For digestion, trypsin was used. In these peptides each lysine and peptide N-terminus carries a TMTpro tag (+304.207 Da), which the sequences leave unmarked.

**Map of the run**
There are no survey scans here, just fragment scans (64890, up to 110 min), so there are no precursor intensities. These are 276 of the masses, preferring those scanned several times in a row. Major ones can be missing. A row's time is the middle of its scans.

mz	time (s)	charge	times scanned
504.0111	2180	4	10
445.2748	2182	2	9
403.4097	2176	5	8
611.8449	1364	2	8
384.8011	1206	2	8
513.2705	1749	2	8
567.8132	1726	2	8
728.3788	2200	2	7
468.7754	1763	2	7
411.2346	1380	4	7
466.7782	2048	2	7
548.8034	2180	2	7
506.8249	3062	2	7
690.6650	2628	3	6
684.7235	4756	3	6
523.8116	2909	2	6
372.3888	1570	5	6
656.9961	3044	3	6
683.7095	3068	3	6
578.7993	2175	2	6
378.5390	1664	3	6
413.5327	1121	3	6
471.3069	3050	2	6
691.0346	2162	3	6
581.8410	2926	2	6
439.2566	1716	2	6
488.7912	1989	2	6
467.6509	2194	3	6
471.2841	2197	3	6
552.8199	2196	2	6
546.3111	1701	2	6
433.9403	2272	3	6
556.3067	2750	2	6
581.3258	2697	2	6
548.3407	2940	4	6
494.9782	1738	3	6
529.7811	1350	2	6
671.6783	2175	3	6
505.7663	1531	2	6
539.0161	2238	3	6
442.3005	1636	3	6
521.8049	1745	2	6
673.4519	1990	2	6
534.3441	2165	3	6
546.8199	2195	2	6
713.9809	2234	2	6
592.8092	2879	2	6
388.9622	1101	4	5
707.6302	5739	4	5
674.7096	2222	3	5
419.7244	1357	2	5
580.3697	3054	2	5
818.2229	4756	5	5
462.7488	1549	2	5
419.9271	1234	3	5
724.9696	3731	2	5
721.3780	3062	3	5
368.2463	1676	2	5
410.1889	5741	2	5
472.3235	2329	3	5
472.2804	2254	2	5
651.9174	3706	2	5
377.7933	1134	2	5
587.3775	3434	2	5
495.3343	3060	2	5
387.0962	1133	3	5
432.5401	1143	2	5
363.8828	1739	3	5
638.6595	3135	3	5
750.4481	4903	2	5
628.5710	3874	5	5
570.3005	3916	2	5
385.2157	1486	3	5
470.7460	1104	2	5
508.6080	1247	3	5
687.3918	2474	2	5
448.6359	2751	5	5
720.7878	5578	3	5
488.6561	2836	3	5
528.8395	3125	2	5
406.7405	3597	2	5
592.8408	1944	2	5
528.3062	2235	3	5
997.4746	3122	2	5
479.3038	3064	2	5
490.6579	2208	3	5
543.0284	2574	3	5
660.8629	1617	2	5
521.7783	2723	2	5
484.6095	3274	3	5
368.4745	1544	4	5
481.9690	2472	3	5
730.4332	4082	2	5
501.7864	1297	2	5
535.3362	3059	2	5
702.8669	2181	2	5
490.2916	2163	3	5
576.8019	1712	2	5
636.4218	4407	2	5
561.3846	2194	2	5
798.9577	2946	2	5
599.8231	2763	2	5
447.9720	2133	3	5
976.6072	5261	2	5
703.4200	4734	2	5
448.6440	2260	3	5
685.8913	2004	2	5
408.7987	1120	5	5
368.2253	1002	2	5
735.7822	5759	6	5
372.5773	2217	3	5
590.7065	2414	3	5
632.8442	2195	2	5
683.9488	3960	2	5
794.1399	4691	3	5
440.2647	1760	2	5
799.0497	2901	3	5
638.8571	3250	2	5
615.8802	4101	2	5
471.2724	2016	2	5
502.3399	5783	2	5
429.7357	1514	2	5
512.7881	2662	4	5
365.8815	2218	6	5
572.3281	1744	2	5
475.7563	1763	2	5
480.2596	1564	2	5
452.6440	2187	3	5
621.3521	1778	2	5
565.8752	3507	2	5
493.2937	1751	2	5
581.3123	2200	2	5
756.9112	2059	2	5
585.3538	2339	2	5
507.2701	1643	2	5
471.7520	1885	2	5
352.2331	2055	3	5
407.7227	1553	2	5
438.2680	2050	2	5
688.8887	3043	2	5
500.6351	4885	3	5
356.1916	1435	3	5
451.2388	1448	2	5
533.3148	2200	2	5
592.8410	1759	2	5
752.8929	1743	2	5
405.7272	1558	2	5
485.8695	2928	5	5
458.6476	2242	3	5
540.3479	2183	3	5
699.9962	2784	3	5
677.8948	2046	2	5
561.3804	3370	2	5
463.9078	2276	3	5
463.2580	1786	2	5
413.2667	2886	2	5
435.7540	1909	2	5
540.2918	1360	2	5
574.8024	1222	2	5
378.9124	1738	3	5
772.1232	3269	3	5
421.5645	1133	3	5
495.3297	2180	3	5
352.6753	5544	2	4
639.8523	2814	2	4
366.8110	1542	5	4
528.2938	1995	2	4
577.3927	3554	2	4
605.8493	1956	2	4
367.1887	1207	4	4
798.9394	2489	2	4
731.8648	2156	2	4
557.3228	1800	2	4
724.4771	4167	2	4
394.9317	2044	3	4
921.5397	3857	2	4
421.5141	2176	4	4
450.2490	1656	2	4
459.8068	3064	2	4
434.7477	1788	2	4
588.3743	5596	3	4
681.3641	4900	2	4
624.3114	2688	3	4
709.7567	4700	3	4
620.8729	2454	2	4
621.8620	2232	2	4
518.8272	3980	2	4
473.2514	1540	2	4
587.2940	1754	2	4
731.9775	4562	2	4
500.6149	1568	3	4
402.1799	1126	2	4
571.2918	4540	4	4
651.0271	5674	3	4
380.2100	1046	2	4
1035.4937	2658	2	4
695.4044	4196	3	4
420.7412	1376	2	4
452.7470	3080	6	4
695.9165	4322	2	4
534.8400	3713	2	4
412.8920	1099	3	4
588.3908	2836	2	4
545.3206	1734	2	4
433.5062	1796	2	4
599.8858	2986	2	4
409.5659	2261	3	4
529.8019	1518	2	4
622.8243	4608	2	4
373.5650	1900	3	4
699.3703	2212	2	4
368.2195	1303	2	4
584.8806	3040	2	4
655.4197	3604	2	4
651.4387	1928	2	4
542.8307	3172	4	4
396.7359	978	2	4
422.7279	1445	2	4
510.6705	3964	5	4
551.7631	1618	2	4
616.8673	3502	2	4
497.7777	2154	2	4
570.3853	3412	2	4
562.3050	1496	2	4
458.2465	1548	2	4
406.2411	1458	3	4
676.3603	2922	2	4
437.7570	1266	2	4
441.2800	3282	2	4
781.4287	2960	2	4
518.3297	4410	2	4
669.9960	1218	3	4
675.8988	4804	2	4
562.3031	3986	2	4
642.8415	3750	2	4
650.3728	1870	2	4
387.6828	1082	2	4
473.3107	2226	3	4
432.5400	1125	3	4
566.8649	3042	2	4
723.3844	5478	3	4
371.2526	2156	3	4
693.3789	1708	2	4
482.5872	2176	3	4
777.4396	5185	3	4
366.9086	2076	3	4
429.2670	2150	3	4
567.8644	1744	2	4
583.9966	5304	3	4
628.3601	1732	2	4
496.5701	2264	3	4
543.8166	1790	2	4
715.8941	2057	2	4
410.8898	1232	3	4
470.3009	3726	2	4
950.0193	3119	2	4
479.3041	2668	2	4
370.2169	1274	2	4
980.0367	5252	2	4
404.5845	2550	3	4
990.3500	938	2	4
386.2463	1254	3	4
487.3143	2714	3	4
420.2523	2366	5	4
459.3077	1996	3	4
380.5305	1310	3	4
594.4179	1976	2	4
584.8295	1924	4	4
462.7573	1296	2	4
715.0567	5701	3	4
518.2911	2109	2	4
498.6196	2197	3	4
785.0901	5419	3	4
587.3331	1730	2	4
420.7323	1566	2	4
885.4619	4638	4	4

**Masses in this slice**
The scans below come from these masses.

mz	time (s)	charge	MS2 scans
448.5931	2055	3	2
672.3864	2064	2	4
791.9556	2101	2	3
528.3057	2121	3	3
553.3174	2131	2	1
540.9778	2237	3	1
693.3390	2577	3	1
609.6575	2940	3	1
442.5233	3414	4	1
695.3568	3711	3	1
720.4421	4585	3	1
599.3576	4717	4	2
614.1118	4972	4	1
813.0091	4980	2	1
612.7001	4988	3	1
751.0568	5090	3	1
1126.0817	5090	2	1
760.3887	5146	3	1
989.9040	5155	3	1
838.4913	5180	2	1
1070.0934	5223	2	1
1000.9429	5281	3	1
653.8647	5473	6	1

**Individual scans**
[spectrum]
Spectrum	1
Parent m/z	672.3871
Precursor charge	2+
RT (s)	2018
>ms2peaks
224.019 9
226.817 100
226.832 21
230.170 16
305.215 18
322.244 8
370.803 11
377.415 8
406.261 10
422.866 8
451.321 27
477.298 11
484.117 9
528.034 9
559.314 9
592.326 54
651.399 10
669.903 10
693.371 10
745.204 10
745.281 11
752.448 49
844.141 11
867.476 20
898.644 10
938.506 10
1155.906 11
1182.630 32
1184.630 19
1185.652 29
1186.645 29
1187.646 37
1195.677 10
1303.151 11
Best hit: TADTAEK
Reliability: 98%
Matched peaks: {"592.326": "b3+", "752.448": "y4+", "451.321": "y1+", "867.476": "y5+", "305.215": "cleaved tag", "477.298": "b2+", "938.506": "y6+", "651.399": "y3+", "406.261": "b1+", "693.371": "b4+"}

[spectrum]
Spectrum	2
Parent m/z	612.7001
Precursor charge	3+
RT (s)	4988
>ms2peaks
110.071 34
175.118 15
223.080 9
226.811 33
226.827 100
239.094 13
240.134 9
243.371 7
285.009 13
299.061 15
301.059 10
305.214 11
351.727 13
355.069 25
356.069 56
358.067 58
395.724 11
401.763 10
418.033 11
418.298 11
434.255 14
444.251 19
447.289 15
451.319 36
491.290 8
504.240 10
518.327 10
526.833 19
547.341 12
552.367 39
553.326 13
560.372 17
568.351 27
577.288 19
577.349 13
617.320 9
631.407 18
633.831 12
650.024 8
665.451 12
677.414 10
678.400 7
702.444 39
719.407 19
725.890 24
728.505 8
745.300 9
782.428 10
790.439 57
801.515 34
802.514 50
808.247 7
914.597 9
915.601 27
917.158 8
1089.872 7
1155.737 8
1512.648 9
Best hit: WLDAPAAAALTK
Reliability: 99%
Matched peaks: {"790.439": "b4+", "552.367": "y2+", "451.319": "y1+", "719.407": "b3+", "665.451": "y3+", "305.214": "cleaved tag", "491.290": "b1+"}

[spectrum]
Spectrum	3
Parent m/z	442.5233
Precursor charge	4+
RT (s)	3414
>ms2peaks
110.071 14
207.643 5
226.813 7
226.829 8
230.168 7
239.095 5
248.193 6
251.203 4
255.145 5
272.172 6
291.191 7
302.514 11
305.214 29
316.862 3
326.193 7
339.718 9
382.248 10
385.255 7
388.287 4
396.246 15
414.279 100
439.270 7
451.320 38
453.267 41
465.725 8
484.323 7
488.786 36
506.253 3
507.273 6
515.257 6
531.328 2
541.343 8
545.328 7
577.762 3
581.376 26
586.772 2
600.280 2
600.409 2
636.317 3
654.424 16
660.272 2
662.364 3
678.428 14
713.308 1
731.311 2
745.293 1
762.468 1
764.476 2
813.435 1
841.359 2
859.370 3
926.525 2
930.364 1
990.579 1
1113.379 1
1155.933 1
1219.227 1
Best hit: HVLHNALPPVIPR
Reliability: 99%
Matched peaks: {"414.279": "a1+", "453.267": "b5++", "488.786": "b6++", "305.214": "cleaved tag", "581.376": "y5+", "654.424": "b3+", "396.246": "b4++", "678.428": "y6+", "110.071": "imm H", "302.514": "b5+++", "339.718": "y6++", "541.343": "b2+", "484.323": "y4+", "385.255": "y3+", "545.328": "b7++", "291.191": "y5++", "326.193": "b6+++", "272.172": "y2+", "255.145": "y2-NH3+"}

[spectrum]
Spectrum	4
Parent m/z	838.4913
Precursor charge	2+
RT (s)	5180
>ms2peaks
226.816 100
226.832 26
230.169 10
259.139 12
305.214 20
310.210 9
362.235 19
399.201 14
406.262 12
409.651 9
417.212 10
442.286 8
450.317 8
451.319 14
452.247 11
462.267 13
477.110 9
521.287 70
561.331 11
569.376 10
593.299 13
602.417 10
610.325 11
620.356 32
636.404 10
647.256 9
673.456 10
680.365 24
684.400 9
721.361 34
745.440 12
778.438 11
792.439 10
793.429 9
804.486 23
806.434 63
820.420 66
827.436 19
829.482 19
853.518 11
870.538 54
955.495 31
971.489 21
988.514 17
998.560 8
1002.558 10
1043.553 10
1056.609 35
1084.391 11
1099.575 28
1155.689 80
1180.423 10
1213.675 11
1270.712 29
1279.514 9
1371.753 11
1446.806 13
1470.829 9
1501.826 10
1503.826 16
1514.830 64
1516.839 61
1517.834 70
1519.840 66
Best hit: TDVWPVLVSVTR
Reliability: 99%
Matched peaks: {"1155.689": "y10+", "521.287": "b2+", "806.434": "b4+", "870.538": "y8+", "1056.609": "y9+", "620.356": "b3+", "1270.712": "y11+", "305.214": "cleaved tag", "829.482": "precursor-H2O++", "462.267": "y4+", "406.262": "b1+", "259.139": "y2-NH3+", "853.518": "y8-NH3+", "778.438": "a4+", "561.331": "y5+", "1002.558": "b6+", "310.210": "int. PVL"}

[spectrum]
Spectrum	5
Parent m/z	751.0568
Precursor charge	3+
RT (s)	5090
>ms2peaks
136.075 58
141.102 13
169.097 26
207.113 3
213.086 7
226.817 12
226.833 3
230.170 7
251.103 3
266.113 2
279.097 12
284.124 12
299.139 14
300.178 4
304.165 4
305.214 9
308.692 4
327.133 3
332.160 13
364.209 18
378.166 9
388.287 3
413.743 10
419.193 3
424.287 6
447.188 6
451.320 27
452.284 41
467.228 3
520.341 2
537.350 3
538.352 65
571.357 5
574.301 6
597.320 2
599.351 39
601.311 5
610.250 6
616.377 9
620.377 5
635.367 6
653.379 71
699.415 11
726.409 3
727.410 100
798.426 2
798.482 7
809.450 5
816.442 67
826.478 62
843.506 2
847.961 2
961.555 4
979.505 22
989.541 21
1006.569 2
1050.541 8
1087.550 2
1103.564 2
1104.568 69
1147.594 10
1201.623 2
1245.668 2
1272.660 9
Best hit: FFQVYDPAYYDSK
Reliability: 99%
Matched peaks: {"727.410": "b3+", "653.379": "y3+", "1104.568": "b6+", "816.442": "y4+", "538.352": "y2+", "826.478": "b4+", "136.075": "imm Y", "452.284": "b1+", "599.351": "b2+", "451.320": "y1+", "169.097": "int. PA", "979.505": "y5+", "989.541": "b5+", "299.139": "int. YY-CO", "332.160": "int. PAY", "141.102": "int. PA-CO", "284.124": "int. DPA", "279.097": "int. YD", "699.415": "a3+", "1147.594": "y7+", "305.214": "cleaved tag", "1272.660": "b8+", "378.166": "int. VYD", "1050.541": "y6+", "798.482": "a4+", "213.086": "int. DP", "635.367": "y3-H2O+", "574.301": "y7++", "424.287": "a1+", "610.250": "int. PAYYD", "447.188": "int. YDPA", "571.357": "a2+", "809.450": "b4-NH3+", "327.133": "int. YY", "251.103": "int. YD-CO", "520.341": "y2-H2O+", "798.426": "y4-H2O+", "1087.550": "b6-NH3+", "1201.623": "b7+"}

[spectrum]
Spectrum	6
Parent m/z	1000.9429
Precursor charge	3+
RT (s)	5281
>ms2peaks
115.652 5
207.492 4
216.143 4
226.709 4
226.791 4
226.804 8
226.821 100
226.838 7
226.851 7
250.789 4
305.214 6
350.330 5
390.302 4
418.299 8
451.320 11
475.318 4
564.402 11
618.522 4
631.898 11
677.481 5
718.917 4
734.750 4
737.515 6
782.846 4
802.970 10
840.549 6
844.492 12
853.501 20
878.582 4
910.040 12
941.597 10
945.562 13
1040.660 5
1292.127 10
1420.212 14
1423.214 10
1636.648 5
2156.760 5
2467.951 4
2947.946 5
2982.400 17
Best hit: KPTIVN[Deamidated]NVETLAAVTYIIK
Reliability: 90%
Matched peaks: {"853.501": "b10++", "945.562": "b12++", "844.492": "b10-H2O++", "910.040": "b11++", "451.320": "y1+", "564.402": "y2+", "631.898": "b6++", "802.970": "b9++", "941.597": "y5+", "305.214": "cleaved tag", "840.549": "y4+", "737.515": "b1+", "677.481": "y3+", "1040.660": "y6+"}

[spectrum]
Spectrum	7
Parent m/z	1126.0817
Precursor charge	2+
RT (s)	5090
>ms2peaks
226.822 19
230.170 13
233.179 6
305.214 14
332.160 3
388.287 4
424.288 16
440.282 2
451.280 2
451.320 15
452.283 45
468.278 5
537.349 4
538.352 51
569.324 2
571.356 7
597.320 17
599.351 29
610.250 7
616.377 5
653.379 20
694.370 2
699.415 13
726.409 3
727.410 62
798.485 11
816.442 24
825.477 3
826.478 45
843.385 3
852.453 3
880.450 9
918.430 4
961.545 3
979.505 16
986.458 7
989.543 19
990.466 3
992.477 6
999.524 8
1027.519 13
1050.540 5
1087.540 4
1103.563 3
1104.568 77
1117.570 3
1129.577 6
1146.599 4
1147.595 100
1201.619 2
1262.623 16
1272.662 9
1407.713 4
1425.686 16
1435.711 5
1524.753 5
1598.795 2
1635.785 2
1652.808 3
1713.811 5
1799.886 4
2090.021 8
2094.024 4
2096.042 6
The same neutral mass as scan 5, at another charge and at about the same time. Shared peaks include that scan's b8+, y1+, y2+, y3+, y4+, y5+, y6+ and y7+.
Best hit: FFQVYDPAYYDSK
Reliability: 99%
Matched peaks: {"1147.595": "y7+", "1104.568": "b6+", "727.410": "b3+", "538.352": "y2+", "826.478": "b4+", "452.283": "b1+", "599.351": "b2+", "816.442": "y4+", "653.379": "y3+", "989.543": "b5+", "424.288": "a1+", "1262.623": "y8+", "1425.686": "y9+", "979.505": "y5+", "451.320": "y1+", "305.214": "cleaved tag", "699.415": "a3+", "798.485": "a4+", "1272.662": "b8+", "571.356": "a2+", "610.250": "int. PAYYD", "1129.577": "y7-H2O+", "1713.811": "b11+", "1435.711": "b9+", "1524.753": "y10+", "1050.540": "y6+", "1087.540": "b6-NH3+", "1799.886": "y12+", "1117.570": "precursor-NH3++", "961.545": "a5+", "332.160": "int. PAY", "1652.808": "y11+", "1635.785": "y11-NH3+", "1201.619": "b7+", "1598.795": "b10+"}

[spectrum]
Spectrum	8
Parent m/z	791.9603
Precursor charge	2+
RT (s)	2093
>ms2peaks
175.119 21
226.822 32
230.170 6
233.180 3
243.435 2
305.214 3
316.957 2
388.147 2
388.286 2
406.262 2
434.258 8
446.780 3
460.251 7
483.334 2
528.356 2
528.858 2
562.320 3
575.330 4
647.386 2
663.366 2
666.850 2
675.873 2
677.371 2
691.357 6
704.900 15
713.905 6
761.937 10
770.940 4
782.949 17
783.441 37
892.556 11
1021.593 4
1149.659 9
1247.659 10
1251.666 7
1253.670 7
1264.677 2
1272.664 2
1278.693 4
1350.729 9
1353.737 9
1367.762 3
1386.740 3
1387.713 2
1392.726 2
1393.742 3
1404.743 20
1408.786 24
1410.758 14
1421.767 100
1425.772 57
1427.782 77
Best hit: EQEKGLDR
Reliability: 90%
Matched peaks: {"783.441": "precursor-NH3++", "1408.786": "b7+", "175.119": "y1+", "782.949": "precursor-H2O++", "704.900": "b7++", "892.556": "y5+", "1149.659": "y7+", "434.258": "b1+", "460.251": "y4+", "691.357": "b3+", "575.330": "y7++", "1021.593": "y6+", "562.320": "b2+", "305.214": "cleaved tag", "446.780": "y5++", "647.386": "b6++", "406.262": "a1+", "663.366": "a3+"}

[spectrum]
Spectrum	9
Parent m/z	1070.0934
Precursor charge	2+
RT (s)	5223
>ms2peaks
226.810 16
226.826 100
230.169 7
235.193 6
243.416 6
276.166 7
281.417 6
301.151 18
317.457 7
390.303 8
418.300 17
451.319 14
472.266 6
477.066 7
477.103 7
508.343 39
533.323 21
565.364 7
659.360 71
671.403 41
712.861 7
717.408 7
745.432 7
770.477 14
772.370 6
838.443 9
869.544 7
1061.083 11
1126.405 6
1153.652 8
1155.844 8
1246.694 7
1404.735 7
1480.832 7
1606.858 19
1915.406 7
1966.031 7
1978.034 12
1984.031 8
Best hit: LDTTGTFILVDHSIFR
Reliability: 90%
Matched peaks: {"659.360": "y5+", "533.323": "b2+", "1606.858": "y14+", "418.300": "b1+", "1061.083": "precursor-H2O++", "390.303": "a1+", "1153.652": "b8+", "1246.694": "y10+", "1480.832": "b11+", "1404.735": "y12+", "717.408": "b4-H2O+"}

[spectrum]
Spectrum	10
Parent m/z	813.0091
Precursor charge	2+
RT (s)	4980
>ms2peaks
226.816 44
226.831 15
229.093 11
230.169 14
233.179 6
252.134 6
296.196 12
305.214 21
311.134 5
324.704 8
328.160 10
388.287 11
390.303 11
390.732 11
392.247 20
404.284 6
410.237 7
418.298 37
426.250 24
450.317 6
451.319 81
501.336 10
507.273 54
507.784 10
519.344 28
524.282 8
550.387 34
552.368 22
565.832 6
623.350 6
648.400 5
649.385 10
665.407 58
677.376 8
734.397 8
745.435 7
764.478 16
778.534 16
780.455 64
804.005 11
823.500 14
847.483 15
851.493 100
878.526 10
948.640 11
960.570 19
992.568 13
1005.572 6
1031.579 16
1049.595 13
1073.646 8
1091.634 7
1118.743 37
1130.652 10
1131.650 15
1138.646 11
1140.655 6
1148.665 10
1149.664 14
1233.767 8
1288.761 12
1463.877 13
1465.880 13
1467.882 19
Best hit: SN[Deamidated]GIGLLLTK
Reliability: 99%
Matched peaks: {"451.319": "y1+", "507.273": "b2+", "1118.743": "y8+", "552.368": "y2+", "305.214": "cleaved tag", "392.247": "b1+", "960.570": "b7+", "778.534": "y4+", "847.483": "b6+", "948.640": "y6+", "804.005": "precursor-H2O++", "649.385": "a4+", "677.376": "b4+", "1073.646": "b8+", "1233.767": "y9+", "734.397": "b5+"}

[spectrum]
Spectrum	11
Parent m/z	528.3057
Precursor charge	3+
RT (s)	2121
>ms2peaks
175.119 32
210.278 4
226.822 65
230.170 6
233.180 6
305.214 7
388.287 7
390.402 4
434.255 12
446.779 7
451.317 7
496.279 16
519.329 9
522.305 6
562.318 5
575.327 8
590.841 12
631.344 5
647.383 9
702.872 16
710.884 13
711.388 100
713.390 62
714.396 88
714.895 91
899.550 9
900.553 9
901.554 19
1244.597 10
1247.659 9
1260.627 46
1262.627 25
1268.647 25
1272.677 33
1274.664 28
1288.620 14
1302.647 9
The same neutral mass as scan 8, in a different charge state and at about the same time. Shared peaks include scan 8's b1+, b2+, b6++, y1+, y5++ and y7++.
Best hit: EQEKGLDR
Reliability: 90%
Matched peaks: {"175.119": "y1+", "434.255": "b1+", "590.841": "b5++", "647.383": "b6++", "575.327": "y7++", "446.779": "y5++", "305.214": "cleaved tag", "522.305": "precursor-H2O+++", "562.318": "b2+"}

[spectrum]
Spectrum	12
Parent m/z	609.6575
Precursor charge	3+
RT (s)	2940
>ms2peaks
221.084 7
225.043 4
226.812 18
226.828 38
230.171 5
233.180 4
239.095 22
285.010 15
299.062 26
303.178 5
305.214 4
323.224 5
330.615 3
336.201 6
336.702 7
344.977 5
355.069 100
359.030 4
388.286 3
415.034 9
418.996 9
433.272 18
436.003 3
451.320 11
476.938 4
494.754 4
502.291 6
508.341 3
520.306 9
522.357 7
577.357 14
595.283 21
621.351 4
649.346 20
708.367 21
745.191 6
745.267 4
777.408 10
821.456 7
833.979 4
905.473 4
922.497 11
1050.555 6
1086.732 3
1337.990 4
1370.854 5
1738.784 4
Best hit: QSEQQTLLYEQR
Reliability: 99%
Matched peaks: {"595.283": "y4+", "708.367": "y5+", "649.346": "b3+", "433.272": "b1+", "922.497": "y7+", "777.408": "b4+", "520.306": "b2+", "821.456": "y6+", "1050.555": "y8+", "502.291": "b2-H2O+", "303.178": "y2+", "621.351": "a3+", "305.214": "cleaved tag"}

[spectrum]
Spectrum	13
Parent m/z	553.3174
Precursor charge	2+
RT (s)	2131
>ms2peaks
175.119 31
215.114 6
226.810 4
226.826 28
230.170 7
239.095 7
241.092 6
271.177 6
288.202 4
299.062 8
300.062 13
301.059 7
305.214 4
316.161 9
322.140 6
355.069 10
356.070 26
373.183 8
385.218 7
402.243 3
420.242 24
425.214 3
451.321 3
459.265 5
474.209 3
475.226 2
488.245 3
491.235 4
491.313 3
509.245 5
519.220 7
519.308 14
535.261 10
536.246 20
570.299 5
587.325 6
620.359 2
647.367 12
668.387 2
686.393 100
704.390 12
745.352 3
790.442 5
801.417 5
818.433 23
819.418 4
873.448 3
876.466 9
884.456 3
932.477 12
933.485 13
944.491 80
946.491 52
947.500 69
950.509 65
Best hit: DVQGNLR
Reliability: 99%
Matched peaks: {"686.393": "y6+", "175.119": "y1+", "420.242": "b1+", "818.433": "b5+", "519.308": "b2+", "647.367": "b3+", "704.390": "b4+", "385.218": "y3-NH3+", "271.177": "y2-NH3+", "587.325": "y5+", "570.299": "y5-NH3+", "459.265": "y4+", "305.214": "cleaved tag", "288.202": "y2+", "491.313": "a2+", "402.243": "y3+"}

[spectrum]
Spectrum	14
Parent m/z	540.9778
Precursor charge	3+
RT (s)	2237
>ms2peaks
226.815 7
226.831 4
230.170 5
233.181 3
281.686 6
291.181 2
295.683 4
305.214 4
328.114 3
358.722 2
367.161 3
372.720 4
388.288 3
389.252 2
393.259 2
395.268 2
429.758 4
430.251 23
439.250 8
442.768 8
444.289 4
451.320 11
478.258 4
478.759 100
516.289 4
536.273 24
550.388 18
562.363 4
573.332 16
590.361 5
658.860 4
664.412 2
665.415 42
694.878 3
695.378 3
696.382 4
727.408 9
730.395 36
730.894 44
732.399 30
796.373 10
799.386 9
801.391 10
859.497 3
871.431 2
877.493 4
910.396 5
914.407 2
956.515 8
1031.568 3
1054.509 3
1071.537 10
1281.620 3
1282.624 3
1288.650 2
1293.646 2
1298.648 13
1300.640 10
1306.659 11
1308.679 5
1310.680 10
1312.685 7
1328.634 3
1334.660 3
Best hit: REPGPN[Deamidated]DVK
Reliability: 98%
Matched peaks: {"478.759": "b6++", "665.415": "y3+", "536.273": "b7++", "550.388": "y2+", "573.332": "b2-NH3+", "451.320": "y1+", "1071.537": "b7+", "727.408": "b4-NH3+", "439.250": "y5++", "956.515": "b6+", "590.361": "b2+", "295.683": "b2++", "305.214": "cleaved tag", "516.289": "y7++", "372.720": "b4++", "562.363": "a2+", "877.493": "y5+", "1031.568": "y7+", "328.114": "int. PN[Deamidated]D", "367.161": "int. PGPN[Deamidated]", "1054.509": "b7-NH3+"}

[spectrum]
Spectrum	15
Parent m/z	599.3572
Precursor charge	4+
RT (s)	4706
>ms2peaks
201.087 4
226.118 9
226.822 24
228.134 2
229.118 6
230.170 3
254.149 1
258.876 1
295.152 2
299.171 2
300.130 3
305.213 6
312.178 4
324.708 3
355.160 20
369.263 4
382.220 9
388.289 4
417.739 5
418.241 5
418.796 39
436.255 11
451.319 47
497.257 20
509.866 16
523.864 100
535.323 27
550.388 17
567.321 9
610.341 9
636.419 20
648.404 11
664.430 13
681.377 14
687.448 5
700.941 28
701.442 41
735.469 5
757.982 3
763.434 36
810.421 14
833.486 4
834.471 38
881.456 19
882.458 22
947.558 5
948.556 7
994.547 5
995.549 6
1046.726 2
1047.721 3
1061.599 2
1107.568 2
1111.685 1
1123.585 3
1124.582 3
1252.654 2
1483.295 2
Best hit: KVPLPQEIAEAIGQHR
Reliability: 99%
Matched peaks: {"523.864": "b4++", "701.442": "b7++ 13C", "418.796": "b2++", "700.941": "b7++", "497.257": "y4+", "636.419": "b6++", "355.160": "int. PQE", "881.456": "y8+", "681.377": "y6+", "810.421": "y7+", "436.255": "int. PLPQ", "610.341": "y5+", "305.213": "cleaved tag", "995.549": "y9+ 13C", "994.547": "y9+", "312.178": "y2+", "369.263": "b1++", "1124.582": "y10+ 13C", "1123.585": "y10+", "295.152": "y2-NH3+", "1046.726": "b4+", "299.171": "int. IGQ"}

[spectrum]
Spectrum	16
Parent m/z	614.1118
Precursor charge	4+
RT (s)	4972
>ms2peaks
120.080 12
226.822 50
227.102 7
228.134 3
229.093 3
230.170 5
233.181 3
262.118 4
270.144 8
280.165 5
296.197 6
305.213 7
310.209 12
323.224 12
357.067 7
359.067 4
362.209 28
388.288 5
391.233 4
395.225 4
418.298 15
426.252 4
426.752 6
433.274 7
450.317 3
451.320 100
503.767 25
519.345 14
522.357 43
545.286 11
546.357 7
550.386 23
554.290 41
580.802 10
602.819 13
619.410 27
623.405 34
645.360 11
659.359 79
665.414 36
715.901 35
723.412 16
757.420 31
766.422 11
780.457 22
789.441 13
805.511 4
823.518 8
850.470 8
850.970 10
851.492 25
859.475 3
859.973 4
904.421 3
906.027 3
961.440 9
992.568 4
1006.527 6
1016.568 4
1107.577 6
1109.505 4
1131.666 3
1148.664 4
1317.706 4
Best hit: RFDPADTPILTVSLTAK
Reliability: 99%
Matched peaks: {"451.320": "y1+", "659.359": "b9++", "522.357": "y2+", "554.290": "b7++", "665.414": "y10-NH3++", "715.901": "b10++", "623.405": "y3+", "757.420": "b11-H2O++", "362.209": "b3++", "503.767": "b6++", "723.412": "b3+", "602.819": "b8++", "120.080": "imm F", "766.422": "b11++", "545.286": "b7-H2O++", "850.970": "b13-NH3++", "850.470": "b13-H2O++", "823.518": "y5+", "305.213": "cleaved tag", "1107.577": "b7+", "1006.527": "b6+", "1317.706": "b9+", "859.973": "b13++ 13C", "805.511": "y5-H2O+", "859.475": "b13++"}

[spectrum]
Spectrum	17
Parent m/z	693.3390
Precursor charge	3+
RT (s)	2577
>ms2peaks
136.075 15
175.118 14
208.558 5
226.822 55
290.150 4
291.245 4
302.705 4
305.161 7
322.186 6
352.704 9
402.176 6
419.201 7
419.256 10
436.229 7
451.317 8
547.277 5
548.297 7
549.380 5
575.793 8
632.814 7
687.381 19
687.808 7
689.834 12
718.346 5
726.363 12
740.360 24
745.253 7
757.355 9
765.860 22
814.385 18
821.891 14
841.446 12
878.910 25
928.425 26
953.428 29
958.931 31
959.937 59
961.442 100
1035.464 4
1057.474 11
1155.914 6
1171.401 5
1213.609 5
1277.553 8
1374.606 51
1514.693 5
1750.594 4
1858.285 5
Best hit: NERPGYENGGTYNFR
Reliability: 99%
Matched peaks: {"1374.606": "y12+", "928.425": "y8+", "878.910": "b13++", "740.360": "b11++", "765.860": "y13++", "814.385": "y7+", "136.075": "imm Y", "821.891": "b12++", "175.118": "y1+", "689.834": "b10++", "841.446": "b5-NH3+", "1057.474": "y9+", "419.256": "b1+", "352.704": "b3++", "757.355": "y6+", "1277.553": "y11+", "575.793": "b7++", "687.808": "y12++", "436.229": "y3+", "632.814": "b8++", "548.297": "b2+", "419.201": "y3-NH3+", "305.161": "y2-NH3+", "322.186": "y2+"}

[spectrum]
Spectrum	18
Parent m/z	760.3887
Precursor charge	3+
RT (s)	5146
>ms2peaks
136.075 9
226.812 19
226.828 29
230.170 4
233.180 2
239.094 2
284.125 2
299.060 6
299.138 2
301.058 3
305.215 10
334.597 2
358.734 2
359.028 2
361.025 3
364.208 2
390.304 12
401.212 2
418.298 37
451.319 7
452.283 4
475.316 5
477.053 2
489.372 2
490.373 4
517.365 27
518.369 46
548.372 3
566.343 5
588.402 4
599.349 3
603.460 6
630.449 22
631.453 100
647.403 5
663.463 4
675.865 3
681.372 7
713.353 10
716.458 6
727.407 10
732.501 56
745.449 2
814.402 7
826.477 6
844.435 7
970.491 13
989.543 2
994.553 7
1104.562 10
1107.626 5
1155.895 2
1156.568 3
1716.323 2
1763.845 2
Best hit: FFQVYDPAYYDS[Formyl]K
Reliability: 40%
Matched peaks: {"305.215": "cleaved tag", "1104.562": "b6+", "727.407": "b3+", "136.075": "imm Y", "844.435": "y4+", "451.319": "y1+", "681.372": "y3+", "826.477": "b4+", "566.343": "y2+", "452.283": "b1+", "599.349": "b2+", "989.543": "b5+"}

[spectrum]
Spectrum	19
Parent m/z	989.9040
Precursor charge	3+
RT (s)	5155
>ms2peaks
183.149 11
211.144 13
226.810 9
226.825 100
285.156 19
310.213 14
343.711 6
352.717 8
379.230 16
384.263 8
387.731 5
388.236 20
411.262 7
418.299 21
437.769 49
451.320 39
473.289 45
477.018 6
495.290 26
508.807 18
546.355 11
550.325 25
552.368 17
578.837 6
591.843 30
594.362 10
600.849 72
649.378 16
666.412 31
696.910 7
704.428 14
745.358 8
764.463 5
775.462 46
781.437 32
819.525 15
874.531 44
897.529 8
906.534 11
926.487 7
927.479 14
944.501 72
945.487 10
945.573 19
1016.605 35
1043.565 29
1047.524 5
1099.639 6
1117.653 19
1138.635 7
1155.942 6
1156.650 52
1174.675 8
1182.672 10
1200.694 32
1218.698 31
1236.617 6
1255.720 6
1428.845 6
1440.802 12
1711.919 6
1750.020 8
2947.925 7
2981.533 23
Best hit: IQGTAVAATTPLVGQVLVYDNTK
Reliability: 99%
Matched peaks: {"944.501": "y5+", "1156.650": "y7+", "775.462": "b5+", "874.531": "b6+", "451.320": "y1+", "1016.605": "b8+", "781.437": "y4+", "1200.694": "b10-H2O+", "666.412": "y3+", "1218.698": "b10+", "1043.565": "y6+", "495.290": "int. PLVGQ", "418.299": "b1+", "285.156": "int. VGQ", "945.573": "b7+", "1117.653": "b9+", "552.368": "y2+", "649.378": "y3-NH3+", "310.213": "int. PLV", "927.479": "y5-NH3+", "704.428": "b4+", "211.144": "int. PL", "1440.802": "y10+", "183.149": "int. PL-CO", "546.355": "b2+", "594.362": "int. PLVGQV", "1750.020": "y13+", "411.262": "int. TPLV", "926.487": "y5-H2O+", "1138.635": "y7-H2O+", "1255.720": "y8+", "578.837": "y7++", "1428.845": "b12+", "1099.639": "b9-H2O+"}

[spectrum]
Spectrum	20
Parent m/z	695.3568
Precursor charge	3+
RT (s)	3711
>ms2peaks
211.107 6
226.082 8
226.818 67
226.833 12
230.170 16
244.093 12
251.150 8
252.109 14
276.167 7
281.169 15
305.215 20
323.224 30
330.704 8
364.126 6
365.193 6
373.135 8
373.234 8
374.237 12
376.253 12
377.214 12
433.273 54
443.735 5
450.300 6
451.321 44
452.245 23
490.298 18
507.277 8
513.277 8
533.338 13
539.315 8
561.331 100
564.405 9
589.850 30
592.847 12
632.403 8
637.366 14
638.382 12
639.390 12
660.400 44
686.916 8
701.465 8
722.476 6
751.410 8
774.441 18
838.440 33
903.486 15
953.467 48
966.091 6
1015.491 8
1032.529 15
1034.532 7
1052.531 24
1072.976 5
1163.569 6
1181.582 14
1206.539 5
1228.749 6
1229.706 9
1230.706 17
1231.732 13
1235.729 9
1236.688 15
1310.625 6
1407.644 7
Best hit: QQVNEEVDSNFLTTR
Reliability: 99%
Matched peaks: {"561.331": "b2+", "433.273": "b1+", "953.467": "y8+", "660.400": "b3+", "838.440": "y7+", "1052.531": "y9+", "305.215": "cleaved tag", "490.298": "y4+", "774.441": "b4+", "1032.529": "b6+", "903.486": "b5+", "637.366": "y5+", "1181.582": "y10+", "533.338": "a2+", "377.214": "y3+", "244.093": "int. NE", "751.410": "y6+", "373.135": "int. NEE", "226.082": "int. NE-H2O", "632.403": "a3+", "276.167": "y2+", "1034.532": "y9-H2O+", "1407.644": "y12-NH3+", "1163.569": "y10-H2O+", "1310.625": "y11+"}

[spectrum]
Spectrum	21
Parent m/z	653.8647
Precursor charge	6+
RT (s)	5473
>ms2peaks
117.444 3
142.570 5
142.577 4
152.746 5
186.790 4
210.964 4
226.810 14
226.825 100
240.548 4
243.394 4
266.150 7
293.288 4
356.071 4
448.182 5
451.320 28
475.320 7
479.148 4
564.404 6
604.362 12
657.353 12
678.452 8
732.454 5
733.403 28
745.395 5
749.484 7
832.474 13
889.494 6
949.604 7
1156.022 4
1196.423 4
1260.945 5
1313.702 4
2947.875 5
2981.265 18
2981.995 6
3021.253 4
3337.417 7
Best hit: GIEEVGPNNVPYIVATITSNSAGGQPVSLANLK
Reliability: 90%
Matched peaks: {"451.320": "y1+", "733.403": "b4+", "832.474": "b5+", "604.362": "b3+", "678.452": "y3+", "749.484": "y4+", "949.604": "y6+", "475.320": "b2+", "564.404": "y2+", "889.494": "b6+", "732.454": "y4-NH3+", "1313.702": "b10+"}

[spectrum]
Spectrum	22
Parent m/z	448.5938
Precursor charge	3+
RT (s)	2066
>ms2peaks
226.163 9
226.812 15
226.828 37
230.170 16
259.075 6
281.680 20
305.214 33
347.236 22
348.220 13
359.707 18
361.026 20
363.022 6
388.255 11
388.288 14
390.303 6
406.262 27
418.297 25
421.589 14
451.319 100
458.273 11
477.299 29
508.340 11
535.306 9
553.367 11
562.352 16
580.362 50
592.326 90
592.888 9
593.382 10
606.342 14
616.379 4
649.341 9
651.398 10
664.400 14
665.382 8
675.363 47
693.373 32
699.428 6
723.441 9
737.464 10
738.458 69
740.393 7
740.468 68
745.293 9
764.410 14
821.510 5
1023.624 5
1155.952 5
Same neutral mass as scan 1, at another charge. Shared peaks include that scan's b1+, b2+, b3+, b4+, y1+ and y3+.
Best hit: TADTAEK
Reliability: 99%
Matched peaks: {"451.319": "y1+", "592.326": "b3+", "580.362": "y2+", "675.363": "b4-H2O+", "305.214": "cleaved tag", "693.373": "b4+", "477.299": "b2+", "406.262": "b1+", "281.680": "y2-H2O++", "562.352": "y2-H2O+", "764.410": "b5+", "651.398": "y3+", "226.163": "y1++", "665.382": "a4+"}

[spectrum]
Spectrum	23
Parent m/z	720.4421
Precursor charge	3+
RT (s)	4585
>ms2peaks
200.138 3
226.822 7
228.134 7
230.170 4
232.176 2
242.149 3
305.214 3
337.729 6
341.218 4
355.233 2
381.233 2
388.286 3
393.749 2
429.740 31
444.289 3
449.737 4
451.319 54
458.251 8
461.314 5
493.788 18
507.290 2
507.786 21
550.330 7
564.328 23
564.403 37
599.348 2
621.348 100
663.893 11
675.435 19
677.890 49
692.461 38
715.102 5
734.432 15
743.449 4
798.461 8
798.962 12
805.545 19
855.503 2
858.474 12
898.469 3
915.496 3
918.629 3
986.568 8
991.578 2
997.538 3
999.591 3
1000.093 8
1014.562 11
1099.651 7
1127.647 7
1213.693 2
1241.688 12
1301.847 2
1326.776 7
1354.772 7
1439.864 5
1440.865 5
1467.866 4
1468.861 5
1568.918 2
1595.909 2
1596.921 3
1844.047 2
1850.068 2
Best hit: RPANDGVINLIQIK
Reliability: 99%
Matched peaks: {"621.348": "b9++", "451.319": "y1+", "677.890": "b10++", "692.461": "y3+", "564.403": "y2+", "429.740": "b5++", "564.328": "b8++", "507.786": "b7++", "805.545": "y4+", "675.435": "y3-NH3+", "734.432": "b11++", "1241.688": "b9+", "798.962": "b12++ 13C", "858.474": "b5+", "1014.562": "b7+", "986.568": "a7+", "798.461": "b12++", "458.251": "b6++", "1326.776": "a10+", "1354.772": "b10+", "228.134": "int. IN", "1127.647": "b8+", "1099.651": "a8+", "461.314": "b1+", "1440.865": "a11+ 13C", "1439.864": "a11+", "1468.861": "b11+ 13C", "341.218": "int. INL", "1467.866": "b11+", "449.737": "b6-NH3++", "743.449": "b4+", "918.629": "y5+", "305.214": "cleaved tag", "898.469": "b6-NH3+", "915.496": "b6+", "242.149": "int. IQ", "200.138": "int. IN-CO", "1596.921": "b12+ 13C", "997.538": "b7-NH3+", "1301.847": "y9+", "1595.909": "b12+", "1213.693": "a9+", "355.233": "int. LIQ"}

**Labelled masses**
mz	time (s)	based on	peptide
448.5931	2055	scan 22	TADTAEK
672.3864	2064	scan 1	TADTAEK
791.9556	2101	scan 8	EQEKGLDR
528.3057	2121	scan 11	EQEKGLDR
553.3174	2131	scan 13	DVQGNLR
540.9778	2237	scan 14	REPGPN[Deamidated]DVK
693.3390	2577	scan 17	NERPGYENGGTYNFR
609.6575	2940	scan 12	QSEQQTLLYEQR
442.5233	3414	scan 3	HVLHNALPPVIPR
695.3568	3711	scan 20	QQVNEEVDSNFLTTR
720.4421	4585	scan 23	RPANDGVINLIQIK
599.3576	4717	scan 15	KVPLPQEIAEAIGQHR
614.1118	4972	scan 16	RFDPADTPILTVSLTAK
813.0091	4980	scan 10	SN[Deamidated]GIGLLLTK
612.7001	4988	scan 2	WLDAPAAAALTK
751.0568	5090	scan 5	FFQVYDPAYYDSK
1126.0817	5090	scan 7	FFQVYDPAYYDSK
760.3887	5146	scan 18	FFQVYDPAYYDS[Formyl]K (only a guess)
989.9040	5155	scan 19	IQGTAVAATTPLVGQVLVYDNTK
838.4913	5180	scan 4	TDVWPVLVSVTR
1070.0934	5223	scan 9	LDTTGTFILVDHSIFR
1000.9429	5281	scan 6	KPTIVN[Deamidated]NVETLAAVTYIIK
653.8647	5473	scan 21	GIEEVGPNNVPYIVATITSNSAGGQPVSLANLK